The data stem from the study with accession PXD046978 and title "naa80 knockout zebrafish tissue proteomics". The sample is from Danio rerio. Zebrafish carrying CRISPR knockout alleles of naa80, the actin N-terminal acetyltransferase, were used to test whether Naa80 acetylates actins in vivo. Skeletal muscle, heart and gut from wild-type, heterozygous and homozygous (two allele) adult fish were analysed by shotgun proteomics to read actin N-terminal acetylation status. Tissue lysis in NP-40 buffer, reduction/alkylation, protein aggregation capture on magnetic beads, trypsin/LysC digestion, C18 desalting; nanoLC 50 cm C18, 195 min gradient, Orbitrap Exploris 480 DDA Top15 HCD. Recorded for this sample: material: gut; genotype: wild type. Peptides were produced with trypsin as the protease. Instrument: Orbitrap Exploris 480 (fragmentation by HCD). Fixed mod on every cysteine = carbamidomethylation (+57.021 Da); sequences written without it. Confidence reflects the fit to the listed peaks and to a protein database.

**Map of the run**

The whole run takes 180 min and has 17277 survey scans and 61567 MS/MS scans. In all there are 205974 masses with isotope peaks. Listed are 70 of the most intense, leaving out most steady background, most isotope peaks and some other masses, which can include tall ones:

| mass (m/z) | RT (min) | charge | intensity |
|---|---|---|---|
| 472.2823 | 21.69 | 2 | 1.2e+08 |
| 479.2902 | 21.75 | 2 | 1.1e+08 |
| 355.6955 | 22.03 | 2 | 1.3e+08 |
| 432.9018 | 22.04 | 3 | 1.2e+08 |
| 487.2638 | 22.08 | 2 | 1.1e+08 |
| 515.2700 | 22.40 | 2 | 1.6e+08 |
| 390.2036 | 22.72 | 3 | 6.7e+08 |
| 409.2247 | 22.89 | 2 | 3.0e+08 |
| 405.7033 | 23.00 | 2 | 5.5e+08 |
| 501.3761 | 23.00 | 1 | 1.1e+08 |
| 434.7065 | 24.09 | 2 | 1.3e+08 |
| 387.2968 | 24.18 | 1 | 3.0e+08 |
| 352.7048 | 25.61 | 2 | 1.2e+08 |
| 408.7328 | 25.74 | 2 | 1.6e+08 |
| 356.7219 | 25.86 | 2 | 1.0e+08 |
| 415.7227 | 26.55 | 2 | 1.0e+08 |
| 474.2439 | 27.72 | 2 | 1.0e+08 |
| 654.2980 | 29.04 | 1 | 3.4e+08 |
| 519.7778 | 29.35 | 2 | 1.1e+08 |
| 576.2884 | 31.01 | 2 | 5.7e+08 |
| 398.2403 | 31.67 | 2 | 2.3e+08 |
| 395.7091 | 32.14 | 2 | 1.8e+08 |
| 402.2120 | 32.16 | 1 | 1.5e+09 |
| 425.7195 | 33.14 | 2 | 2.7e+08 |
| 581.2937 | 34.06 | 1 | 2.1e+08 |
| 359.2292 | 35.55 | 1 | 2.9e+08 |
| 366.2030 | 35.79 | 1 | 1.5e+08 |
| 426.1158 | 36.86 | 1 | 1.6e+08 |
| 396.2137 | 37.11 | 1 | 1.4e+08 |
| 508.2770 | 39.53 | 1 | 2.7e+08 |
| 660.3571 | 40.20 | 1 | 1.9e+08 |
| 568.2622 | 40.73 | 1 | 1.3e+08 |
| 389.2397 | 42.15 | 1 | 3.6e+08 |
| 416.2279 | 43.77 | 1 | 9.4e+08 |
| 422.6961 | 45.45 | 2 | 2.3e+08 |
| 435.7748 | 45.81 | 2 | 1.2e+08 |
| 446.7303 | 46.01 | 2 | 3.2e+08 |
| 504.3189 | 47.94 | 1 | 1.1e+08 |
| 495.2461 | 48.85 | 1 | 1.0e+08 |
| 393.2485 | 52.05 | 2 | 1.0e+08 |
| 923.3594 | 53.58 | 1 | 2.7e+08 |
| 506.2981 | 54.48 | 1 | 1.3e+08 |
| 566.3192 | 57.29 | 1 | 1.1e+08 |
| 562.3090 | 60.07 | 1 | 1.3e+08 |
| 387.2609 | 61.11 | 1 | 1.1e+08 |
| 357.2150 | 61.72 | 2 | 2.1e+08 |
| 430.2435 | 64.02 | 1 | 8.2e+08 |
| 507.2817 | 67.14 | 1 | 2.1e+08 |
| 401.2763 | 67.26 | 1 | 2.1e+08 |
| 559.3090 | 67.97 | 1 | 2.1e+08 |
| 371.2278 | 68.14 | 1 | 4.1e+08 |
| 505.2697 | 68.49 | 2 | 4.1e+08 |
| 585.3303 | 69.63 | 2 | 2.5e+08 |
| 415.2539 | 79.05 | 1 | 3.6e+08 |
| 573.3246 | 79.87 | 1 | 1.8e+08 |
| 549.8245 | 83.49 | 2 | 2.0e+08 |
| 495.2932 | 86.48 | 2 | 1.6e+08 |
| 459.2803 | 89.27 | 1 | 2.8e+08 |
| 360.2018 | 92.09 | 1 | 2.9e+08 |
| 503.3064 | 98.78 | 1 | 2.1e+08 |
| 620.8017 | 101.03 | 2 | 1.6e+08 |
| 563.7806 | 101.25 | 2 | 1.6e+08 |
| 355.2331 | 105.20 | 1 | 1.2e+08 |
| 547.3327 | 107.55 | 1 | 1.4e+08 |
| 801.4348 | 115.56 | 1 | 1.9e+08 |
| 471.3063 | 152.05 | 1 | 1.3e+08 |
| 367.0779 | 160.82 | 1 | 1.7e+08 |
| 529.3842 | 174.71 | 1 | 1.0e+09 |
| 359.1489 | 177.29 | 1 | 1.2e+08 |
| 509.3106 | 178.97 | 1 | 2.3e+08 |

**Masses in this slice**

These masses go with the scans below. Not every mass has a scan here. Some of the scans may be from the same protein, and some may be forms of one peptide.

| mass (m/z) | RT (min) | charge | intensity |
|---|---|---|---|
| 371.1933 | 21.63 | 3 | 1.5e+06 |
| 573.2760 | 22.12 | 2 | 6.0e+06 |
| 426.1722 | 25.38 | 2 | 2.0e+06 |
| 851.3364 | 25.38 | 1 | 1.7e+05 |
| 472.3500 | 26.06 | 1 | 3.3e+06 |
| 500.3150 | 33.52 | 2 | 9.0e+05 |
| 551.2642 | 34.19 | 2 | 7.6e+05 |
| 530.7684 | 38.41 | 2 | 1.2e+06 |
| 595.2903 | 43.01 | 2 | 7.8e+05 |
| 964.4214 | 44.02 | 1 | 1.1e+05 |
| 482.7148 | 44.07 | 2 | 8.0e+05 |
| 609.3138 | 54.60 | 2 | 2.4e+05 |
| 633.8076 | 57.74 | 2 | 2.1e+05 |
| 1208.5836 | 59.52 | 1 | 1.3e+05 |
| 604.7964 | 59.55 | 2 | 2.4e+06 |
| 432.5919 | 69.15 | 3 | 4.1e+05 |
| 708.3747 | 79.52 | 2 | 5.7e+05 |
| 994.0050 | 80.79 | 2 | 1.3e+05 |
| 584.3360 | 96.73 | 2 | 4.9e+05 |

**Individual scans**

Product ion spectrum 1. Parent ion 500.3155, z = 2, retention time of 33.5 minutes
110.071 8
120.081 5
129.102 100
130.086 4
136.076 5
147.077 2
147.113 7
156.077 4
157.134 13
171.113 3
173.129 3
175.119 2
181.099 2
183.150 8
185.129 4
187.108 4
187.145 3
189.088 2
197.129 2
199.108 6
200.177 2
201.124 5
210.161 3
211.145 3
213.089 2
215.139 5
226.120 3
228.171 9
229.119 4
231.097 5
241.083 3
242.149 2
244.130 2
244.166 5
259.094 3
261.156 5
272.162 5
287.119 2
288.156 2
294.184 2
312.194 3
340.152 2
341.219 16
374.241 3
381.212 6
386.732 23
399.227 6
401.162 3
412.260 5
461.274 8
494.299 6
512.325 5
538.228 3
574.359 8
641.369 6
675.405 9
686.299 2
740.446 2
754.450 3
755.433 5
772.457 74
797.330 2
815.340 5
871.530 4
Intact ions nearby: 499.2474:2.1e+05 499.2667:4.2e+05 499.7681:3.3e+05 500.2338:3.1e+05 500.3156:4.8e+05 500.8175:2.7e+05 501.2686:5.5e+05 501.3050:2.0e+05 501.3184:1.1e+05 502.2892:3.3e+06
Interpretation: KVPTISINK (confidence 0.99)
Protein: Adenylyl cyclase-associated protein (cap1, Q6YBS2)
Annotation: y1-H2O 129.102 | y1-NH3 130.086 | y1 147.113 | a2 200.177 | b2-H2O 210.161 | b2-NH3 211.145 | b2 228.171 | y2-NH3 244.130 | y2 261.156 | internal PTI-H2O 294.184 | internal PTI 312.194 | y3 374.241 | y7++ 386.732 | internal PTIS 399.227 | y4 461.274 | y5 574.359 | y6 675.405 | y7-H2O 754.450 | y7-NH3 755.433 | y7 772.457 | y8 871.530

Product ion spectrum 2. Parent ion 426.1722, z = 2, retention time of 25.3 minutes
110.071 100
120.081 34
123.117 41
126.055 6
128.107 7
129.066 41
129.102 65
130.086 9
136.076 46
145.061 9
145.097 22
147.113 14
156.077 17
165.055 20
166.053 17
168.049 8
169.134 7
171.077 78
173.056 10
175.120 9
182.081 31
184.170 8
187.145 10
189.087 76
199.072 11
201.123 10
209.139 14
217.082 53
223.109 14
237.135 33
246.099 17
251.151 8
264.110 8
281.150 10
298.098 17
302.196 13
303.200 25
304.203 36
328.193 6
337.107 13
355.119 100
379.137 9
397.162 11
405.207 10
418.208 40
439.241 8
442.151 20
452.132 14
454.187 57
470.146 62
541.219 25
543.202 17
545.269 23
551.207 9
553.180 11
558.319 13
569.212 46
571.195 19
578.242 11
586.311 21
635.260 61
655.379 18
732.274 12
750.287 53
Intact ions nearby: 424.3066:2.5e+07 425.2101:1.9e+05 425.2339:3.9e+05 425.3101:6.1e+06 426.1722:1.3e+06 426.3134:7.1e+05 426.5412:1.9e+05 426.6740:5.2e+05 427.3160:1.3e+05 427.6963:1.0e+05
Interpretation: TDGCHVY (confidence 0.99)
Protein: Adenylyl cyclase-associated protein (cap1, Q6YBS2)
Annotation: immonium H 110.071 | immonium Y 136.076 | y1 182.081 | a2 189.087 | b2-H2O 199.072 | b2 217.082 | y2 281.150 | internal GCH 355.119 | y3 418.208 | internal GCHV 454.187 | internal DGCH 470.146 | a5 543.202 | b5-H2O 553.180 | b5 571.195 | y4 578.242 | y5 635.260 | y6-H2O 732.274 | y6 750.287

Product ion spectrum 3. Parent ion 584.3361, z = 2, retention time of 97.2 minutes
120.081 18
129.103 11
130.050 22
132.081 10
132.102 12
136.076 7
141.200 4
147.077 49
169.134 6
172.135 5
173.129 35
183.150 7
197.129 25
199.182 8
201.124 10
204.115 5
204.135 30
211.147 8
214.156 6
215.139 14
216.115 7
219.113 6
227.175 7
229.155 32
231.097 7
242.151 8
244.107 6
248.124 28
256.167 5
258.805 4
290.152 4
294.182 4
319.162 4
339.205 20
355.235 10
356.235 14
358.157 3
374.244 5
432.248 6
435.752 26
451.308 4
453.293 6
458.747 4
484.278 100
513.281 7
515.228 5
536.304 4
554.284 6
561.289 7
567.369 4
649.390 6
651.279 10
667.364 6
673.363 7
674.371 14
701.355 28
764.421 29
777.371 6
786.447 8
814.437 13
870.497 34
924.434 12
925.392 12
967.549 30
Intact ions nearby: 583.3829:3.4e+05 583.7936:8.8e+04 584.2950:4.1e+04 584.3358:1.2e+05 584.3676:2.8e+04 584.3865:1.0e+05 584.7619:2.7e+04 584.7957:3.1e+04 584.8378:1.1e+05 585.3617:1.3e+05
Interpretation: SLPPVLELDGK (confidence 0.99)
Protein: Adenylyl cyclase-associated protein (cap1, Q6YBS2)
Annotation: y1-H2O 129.103 | a2 173.129 | b2 201.124 | y2 204.135 | internal PPV 294.182 | y3 319.162 | y4 432.248 | y8++ 435.752 | y9++ 484.278 | y5 561.289 | internal PPVLEL 649.390 | internal PVLELD 667.364 | y6 674.371 | y8 870.497 | y9 967.549

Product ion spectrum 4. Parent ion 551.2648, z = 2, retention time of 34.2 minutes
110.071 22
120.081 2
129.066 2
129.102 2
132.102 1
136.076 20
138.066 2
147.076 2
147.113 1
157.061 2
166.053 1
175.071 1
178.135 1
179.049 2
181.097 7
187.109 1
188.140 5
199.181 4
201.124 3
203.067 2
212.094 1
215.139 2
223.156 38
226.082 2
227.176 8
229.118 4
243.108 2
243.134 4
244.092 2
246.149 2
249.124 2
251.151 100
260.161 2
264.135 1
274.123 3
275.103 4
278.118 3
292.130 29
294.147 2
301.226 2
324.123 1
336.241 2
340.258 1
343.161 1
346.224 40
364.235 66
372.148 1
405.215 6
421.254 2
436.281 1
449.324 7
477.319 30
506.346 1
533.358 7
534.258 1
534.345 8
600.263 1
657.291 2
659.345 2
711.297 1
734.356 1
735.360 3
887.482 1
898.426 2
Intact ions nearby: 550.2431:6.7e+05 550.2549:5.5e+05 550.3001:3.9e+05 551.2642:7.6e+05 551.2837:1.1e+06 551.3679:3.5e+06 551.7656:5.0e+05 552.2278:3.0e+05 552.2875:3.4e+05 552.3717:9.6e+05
Interpretation: VENQEGAQNL (confidence 0.80); alternatively another sequence or form (confidence 0.20)
Protein: Adenylyl cyclase-associated protein (cap1, Q6YBS2), if the peptide is right
Annotation: y1 132.102 | a2 201.124 | b2 229.118 | y2 246.149 | b3 343.161 | b5 600.263 | b6 657.291 | b7-NH3 711.297

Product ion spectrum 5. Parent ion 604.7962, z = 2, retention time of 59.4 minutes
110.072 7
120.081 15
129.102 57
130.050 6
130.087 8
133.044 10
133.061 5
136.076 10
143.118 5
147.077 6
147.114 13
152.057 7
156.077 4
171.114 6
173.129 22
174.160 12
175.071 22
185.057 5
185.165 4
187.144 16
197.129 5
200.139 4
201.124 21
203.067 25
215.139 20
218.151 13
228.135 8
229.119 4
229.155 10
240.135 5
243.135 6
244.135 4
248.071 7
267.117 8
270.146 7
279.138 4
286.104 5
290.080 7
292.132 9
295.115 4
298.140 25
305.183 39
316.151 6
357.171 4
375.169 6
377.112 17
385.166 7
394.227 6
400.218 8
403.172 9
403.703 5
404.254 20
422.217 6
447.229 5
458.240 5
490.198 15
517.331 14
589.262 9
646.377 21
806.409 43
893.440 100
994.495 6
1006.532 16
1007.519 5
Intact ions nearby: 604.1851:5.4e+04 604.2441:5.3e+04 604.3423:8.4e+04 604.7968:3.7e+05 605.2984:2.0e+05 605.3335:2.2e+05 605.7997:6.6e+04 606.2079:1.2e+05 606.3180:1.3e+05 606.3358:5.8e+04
Interpretation: DSLSCEIVSAK (confidence 0.99)
Protein: Adenylyl cyclase-associated protein (cap1, Q6YBS2)
Annotation: y1-H2O 129.102 | y1-NH3 130.087 | immonium C(cam) 133.044 | y1 147.114 | a2 175.071 | b2-H2O 185.057 | y2-H2O 200.139 | y2-NH3 201.124 | b2 203.067 | internal EI-CO 215.139 | y2 218.151 | internal EI 243.135 | internal SC 248.071 | internal CE 290.080 | b3-H2O 298.140 | y3 305.183 | b3 316.151 | internal SCE 377.112 | b4-H2O 385.166 | y7++ 403.703 | y4 404.254 | y8++ 447.229 | internal LSCE 490.198 | y5 517.331 | y6 646.377 | y7 806.409 | y8 893.440 | y9 1006.532

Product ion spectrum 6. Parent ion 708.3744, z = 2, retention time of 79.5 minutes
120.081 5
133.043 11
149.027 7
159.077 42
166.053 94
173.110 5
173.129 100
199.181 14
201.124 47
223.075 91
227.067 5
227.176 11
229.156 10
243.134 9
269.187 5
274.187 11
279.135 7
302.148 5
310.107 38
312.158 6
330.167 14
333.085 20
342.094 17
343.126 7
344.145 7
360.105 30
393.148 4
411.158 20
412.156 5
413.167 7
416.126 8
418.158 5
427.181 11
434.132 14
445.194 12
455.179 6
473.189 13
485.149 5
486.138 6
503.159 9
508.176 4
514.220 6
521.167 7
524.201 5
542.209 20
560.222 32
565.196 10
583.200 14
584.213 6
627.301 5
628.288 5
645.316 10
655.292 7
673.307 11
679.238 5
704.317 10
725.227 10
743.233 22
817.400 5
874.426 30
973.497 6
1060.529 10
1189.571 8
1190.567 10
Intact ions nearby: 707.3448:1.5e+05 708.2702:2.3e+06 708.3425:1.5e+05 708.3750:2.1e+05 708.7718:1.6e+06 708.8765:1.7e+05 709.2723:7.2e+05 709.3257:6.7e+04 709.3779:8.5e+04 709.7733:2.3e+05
Interpretation: ILESVGIEADDVR (confidence 0.90)
Protein: Large ribosomal subunit protein P2 (rplp2b, A7E2K4)
Annotation: a2 199.181 | b2 227.176 | y2 274.187 | y6 704.317 | y7 817.400 | y8 874.426 | y9 973.497 | y10 1060.529 | y11 1189.571 | y11 isotope 1190.567

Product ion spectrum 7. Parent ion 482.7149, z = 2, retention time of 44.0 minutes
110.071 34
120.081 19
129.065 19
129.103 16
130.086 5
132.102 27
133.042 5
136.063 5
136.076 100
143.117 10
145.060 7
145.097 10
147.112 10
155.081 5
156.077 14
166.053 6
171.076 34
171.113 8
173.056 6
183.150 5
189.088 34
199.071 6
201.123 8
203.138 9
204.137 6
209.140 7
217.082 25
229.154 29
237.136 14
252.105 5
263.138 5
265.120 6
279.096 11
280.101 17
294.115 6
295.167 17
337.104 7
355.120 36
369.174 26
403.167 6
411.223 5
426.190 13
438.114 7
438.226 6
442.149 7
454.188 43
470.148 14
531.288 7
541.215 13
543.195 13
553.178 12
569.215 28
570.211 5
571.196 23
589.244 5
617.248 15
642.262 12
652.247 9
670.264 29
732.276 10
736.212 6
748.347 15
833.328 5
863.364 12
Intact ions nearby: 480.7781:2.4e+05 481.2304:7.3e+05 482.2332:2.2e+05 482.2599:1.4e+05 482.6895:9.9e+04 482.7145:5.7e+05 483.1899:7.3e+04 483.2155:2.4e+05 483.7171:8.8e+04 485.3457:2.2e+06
Against scan 2, this peptide measures about 113.09 Da heavier. Recurring here: that scan's b2 and b5. Shifted by that mass: that scan's y1 to 295.167 (y2 here), y3 to 531.288 (y4 here), y5 to 748.347 (y6 here), y6 to 863.364 (y7 here).
Interpretation: TDGCHVYL (confidence 0.99)
Protein: Adenylyl cyclase-associated protein (cap1, Q6YBS2)
Annotation: immonium H 110.071 | y1 132.102 | immonium C(cam) 133.042 | immonium Y 136.076 | a2 189.088 | b2-H2O 199.071 | b2 217.082 | y2 295.167 | internal GCH 355.120 | internal GCHV 454.188 | internal DGCH 470.148 | y4 531.288 | b5-H2O 553.178 | b5 571.196 | b6-H2O 652.247 | b6 670.264 | y6 748.347 | b7 833.328 | y7 863.364

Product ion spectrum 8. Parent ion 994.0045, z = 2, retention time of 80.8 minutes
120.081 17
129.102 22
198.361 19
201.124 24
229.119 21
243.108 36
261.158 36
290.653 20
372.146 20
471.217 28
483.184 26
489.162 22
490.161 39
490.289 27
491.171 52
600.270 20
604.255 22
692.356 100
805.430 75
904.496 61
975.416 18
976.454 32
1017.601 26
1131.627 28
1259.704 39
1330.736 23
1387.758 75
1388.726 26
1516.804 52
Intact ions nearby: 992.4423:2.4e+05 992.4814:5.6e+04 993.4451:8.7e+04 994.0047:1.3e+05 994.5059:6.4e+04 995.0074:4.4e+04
Interpretation: VENQEGAQNLVISDTELK (confidence 0.99)
Protein: Adenylyl cyclase-associated protein (cap1, Q6YBS2)
Annotation: y1-H2O 129.102 | a2 201.124 | b2 229.119 | b4 471.217 | y4 490.289 | b5 600.270 | y6 692.356 | y7 805.430 | y8 904.496 | y9 1017.601 | y10 1131.627 | y11 1259.704 | y12 1330.736 | y13 1387.758 | y14 1516.804

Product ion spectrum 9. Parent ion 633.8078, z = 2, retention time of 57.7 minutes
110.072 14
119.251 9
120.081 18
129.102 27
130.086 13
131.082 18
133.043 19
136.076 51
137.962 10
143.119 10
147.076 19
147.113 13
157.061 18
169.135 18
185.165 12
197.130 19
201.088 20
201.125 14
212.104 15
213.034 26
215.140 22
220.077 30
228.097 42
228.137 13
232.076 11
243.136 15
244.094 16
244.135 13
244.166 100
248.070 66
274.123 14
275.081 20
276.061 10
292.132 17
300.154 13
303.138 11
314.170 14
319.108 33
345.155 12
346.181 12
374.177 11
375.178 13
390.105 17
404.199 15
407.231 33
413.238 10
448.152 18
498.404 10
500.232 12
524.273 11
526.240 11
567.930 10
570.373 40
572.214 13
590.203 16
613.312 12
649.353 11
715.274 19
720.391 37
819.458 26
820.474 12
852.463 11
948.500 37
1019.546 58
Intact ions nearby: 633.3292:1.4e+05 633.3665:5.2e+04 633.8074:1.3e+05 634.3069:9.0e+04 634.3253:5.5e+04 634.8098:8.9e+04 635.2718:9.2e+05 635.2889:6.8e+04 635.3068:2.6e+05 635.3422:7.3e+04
Interpretation: SCAEVAELYPK (confidence 0.99)
Protein: Isocitrate dehydrogenase [NAD] subunit, mitochondrial (idh3b, A0A2R8QPC9)
Annotation: y1-H2O 129.102 | y1-NH3 130.086 | immonium C(cam) 133.043 | immonium Y 136.076 | y1 147.113 | internal AE 201.088 | internal EL-CO 215.140 | a2 220.077 | internal CA 232.076 | internal EL 243.136 | y2 244.166 | b2 248.070 | internal AEV 300.154 | internal AEL 314.170 | b3 319.108 | y3 407.231 | internal VAEL 413.238 | b4 448.152 | y5 649.353 | y6 720.391 | y7 819.458 | y8 948.500 | y9 1019.546

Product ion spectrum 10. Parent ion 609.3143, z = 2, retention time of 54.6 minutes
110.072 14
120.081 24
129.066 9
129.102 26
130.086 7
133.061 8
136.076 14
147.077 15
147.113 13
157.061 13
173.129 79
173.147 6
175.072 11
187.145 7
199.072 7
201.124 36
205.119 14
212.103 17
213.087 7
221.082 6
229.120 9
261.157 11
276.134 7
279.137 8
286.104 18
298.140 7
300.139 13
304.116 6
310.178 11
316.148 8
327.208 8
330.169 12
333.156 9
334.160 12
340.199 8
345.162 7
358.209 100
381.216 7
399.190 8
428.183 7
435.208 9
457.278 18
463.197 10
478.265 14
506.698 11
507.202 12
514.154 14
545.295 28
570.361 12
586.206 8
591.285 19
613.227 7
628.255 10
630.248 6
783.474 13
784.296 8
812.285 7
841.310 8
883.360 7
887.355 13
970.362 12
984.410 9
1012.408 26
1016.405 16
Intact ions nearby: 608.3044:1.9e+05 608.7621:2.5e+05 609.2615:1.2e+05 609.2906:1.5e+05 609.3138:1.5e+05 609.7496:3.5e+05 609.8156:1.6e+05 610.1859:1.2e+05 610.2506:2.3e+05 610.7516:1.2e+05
Interpretation: SSEMNVLVPNK (confidence 0.99)
Protein: Adenylyl cyclase-associated protein (cap1, Q6YBS2)
Annotation: y1-H2O 129.102 | y1-NH3 130.086 | a2 147.077 | y1 147.113 | b2-H2O 157.061 | b2 175.072 | y2 261.157 | b3-H2O 286.104 | b3 304.116 | y3-H2O 340.199 | internal MNV 345.162 | y3 358.209 | y4 457.278 | y5 570.361 | y7 783.474

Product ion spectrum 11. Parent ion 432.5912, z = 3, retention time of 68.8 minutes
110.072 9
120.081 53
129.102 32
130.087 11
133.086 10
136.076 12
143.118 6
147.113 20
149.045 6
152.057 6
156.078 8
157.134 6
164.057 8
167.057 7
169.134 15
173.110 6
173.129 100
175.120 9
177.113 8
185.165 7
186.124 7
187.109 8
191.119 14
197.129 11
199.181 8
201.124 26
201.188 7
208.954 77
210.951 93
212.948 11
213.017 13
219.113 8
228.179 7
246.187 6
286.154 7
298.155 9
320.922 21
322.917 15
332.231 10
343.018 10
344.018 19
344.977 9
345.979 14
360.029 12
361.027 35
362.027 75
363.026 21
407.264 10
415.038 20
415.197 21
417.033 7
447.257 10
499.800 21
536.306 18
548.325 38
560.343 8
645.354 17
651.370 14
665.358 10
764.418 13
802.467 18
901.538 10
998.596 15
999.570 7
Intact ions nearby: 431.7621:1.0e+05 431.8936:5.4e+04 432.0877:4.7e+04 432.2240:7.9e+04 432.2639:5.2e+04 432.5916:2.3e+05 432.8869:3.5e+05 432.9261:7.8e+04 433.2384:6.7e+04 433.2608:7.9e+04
Compared with scan 3, the neutral mass is about 128.09 Da heavier. The peaks in common include that scan's b2. Moved by the same mass: scan 3's y2 to 332.231 (y3 here), y3 to 447.257 (y4 here), y4 to 560.343 (y5 here), y6 to 802.467 (y7 here), y8 to 998.596 (y9 here).
Interpretation: SLPPVLELDGKK (confidence 0.99)
Protein: Adenylyl cyclase-associated protein (cap1, Q6YBS2)
Annotation: y1-H2O 129.102 | y1-NH3 130.087 | y1 147.113 | a2 173.129 | b2 201.124 | y3 332.231 | internal LPPV 407.264 | y4 447.257 | y9++ 499.800 | internal PPVLE 536.306 | y10++ 548.325 | y5 560.343 | y7 802.467 | y8 901.538 | y9 998.596

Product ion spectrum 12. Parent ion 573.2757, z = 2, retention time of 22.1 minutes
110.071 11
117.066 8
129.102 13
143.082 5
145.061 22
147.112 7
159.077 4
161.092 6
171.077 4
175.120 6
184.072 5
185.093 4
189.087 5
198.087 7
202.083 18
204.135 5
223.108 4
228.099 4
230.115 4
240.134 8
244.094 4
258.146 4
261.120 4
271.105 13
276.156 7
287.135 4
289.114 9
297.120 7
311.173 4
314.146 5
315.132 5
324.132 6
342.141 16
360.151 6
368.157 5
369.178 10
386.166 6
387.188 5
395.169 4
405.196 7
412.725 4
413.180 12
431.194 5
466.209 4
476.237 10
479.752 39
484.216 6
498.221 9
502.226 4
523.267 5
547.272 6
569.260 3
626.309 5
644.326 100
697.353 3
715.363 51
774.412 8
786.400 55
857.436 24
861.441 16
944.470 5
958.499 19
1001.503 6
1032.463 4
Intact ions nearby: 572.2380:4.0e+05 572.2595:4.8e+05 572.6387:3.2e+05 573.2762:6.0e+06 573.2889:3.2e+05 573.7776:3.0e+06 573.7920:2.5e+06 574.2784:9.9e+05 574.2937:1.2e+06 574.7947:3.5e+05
Interpretation: SGGSAAAPAAEEK (confidence 0.99)
Protein: Large ribosomal subunit protein P2 (rplp2b, A7E2K4)
Annotation: a2 117.066 | y1-H2O 129.102 | internal AA 143.082 | b2 145.061 | y1 147.112 | internal SA 159.077 | b3-H2O 184.072 | b3 202.083 | internal SAA 230.115 | internal AAP 240.134 | y2-H2O 258.146 | a4 261.120 | b4-H2O 271.105 | y2 276.156 | internal GSAA 287.135 | b4 289.114 | internal AAAP 311.173 | b5-H2O 342.141 | b5 360.151 | internal PAAE 369.178 | y3-H2O 387.188 | y3 405.196 | b6-H2O 413.180 | b6 431.194 | y4 476.237 | b7-H2O 484.216 | internal PAAEE 498.221 | b7 502.226 | y5 547.272 | y6-H2O 626.309 | y6 644.326 | y7-H2O 697.353 | y7 715.363 | y8 786.400 | y9 857.436 | y10 944.470

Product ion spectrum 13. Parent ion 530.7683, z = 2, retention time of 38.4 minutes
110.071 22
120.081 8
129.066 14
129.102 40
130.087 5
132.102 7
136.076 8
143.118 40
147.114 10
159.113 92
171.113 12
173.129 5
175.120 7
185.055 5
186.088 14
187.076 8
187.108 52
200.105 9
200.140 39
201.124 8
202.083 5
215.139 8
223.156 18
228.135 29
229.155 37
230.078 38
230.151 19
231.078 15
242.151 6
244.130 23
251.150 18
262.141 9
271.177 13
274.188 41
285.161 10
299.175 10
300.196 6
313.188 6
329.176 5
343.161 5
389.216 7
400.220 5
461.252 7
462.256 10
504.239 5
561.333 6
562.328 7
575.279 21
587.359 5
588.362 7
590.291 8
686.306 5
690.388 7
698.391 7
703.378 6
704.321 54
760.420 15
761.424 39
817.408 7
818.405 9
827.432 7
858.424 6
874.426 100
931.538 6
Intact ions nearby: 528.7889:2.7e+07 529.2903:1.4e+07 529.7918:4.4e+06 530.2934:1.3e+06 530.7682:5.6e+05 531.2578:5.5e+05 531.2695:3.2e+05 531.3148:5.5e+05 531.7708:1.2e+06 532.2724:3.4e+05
Against scan 6, this peptide measures about 355.21 Da lighter. Shared peaks include scan 6's y2, y6, y7 and y8.
Interpretation: SVGIEADDVR (confidence 0.99)
Protein: Large ribosomal subunit protein P2 (rplp2b, A7E2K4)
Annotation: a2 159.113 | y1 175.120 | b2 187.108 | b3 244.130 | y2 274.188 | y3 389.216 | y4 504.239 | y5 575.279 | y6-H2O 686.306 | y6 704.321 | y7 817.408 | y8 874.426

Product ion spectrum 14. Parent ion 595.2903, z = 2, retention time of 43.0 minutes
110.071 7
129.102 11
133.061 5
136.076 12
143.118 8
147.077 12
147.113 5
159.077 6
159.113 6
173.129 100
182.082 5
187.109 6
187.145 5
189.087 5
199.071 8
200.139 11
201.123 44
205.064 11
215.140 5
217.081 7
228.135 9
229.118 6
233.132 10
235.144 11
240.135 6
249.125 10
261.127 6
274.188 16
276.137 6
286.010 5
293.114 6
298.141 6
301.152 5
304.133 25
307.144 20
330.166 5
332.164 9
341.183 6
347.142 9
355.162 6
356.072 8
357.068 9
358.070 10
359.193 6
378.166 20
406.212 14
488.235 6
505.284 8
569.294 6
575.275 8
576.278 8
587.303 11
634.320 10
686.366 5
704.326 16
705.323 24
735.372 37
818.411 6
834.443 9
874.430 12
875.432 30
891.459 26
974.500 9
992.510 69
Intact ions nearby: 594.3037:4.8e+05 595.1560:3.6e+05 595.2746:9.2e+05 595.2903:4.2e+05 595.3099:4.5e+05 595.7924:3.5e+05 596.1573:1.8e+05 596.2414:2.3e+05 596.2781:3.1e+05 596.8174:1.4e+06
Relative to scan 13, this peptide measures about 129.04 Da heavier. Recurring here: that scan's y2, y5, y6 and y8.
Interpretation: ESVGIEADDVR (confidence 0.90)
Protein: Large ribosomal subunit protein P2 (rplp2b, A7E2K4)
Annotation: a2 189.087 | b2-H2O 199.071 | b2 217.081 | y2 274.188 | b3-H2O 298.141 | b4-H2O 355.162 | y5 575.275 | y6 704.326 | y8 874.430

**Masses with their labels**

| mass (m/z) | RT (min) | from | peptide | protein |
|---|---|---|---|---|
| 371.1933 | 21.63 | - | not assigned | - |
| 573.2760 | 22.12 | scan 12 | SGGSAAAPAAEEK | rplp2b |
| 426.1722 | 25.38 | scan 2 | TDGCHVY | cap1 |
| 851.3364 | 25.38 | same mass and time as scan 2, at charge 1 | TDGCHVY | cap1 |
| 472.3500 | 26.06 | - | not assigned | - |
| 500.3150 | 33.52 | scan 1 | KVPTISINK | cap1 |
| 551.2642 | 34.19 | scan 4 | VENQEGAQNL (uncertain) | cap1, if the peptide is right |
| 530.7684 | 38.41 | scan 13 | SVGIEADDVR | rplp2b |
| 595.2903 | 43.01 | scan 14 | ESVGIEADDVR | rplp2b |
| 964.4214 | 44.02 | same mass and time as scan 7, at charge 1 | TDGCHVYL | cap1 |
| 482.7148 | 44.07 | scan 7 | TDGCHVYL | cap1 |
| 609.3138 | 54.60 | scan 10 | SSEMNVLVPNK | cap1 |
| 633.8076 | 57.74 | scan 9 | SCAEVAELYPK | idh3b |
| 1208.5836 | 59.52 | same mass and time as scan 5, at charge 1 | DSLSCEIVSAK | cap1 |
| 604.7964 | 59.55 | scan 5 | DSLSCEIVSAK | cap1 |
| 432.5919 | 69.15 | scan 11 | SLPPVLELDGKK | cap1 |
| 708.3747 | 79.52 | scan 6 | ILESVGIEADDVR | rplp2b |
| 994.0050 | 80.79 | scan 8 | VENQEGAQNLVISDTELK | cap1 |
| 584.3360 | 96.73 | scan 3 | SLPPVLELDGK | cap1 |

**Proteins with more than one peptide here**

- Scans 1, 2, 3, 5, 7, 8, 10 and 11: 8 peptides of Adenylyl cyclase-associated protein (cap1, Q6YBS2). These scans cover residues 305-316, 319-336, 392-408 and 411-432 of its 463 residues. Scan 4 may belong here too.
- Scans 6, 12, 13 and 14: 4 peptides of Large ribosomal subunit protein P2 (rplp2b, A7E2K4). These scans cover residues 26-38 and 81-93 of its 114 residues.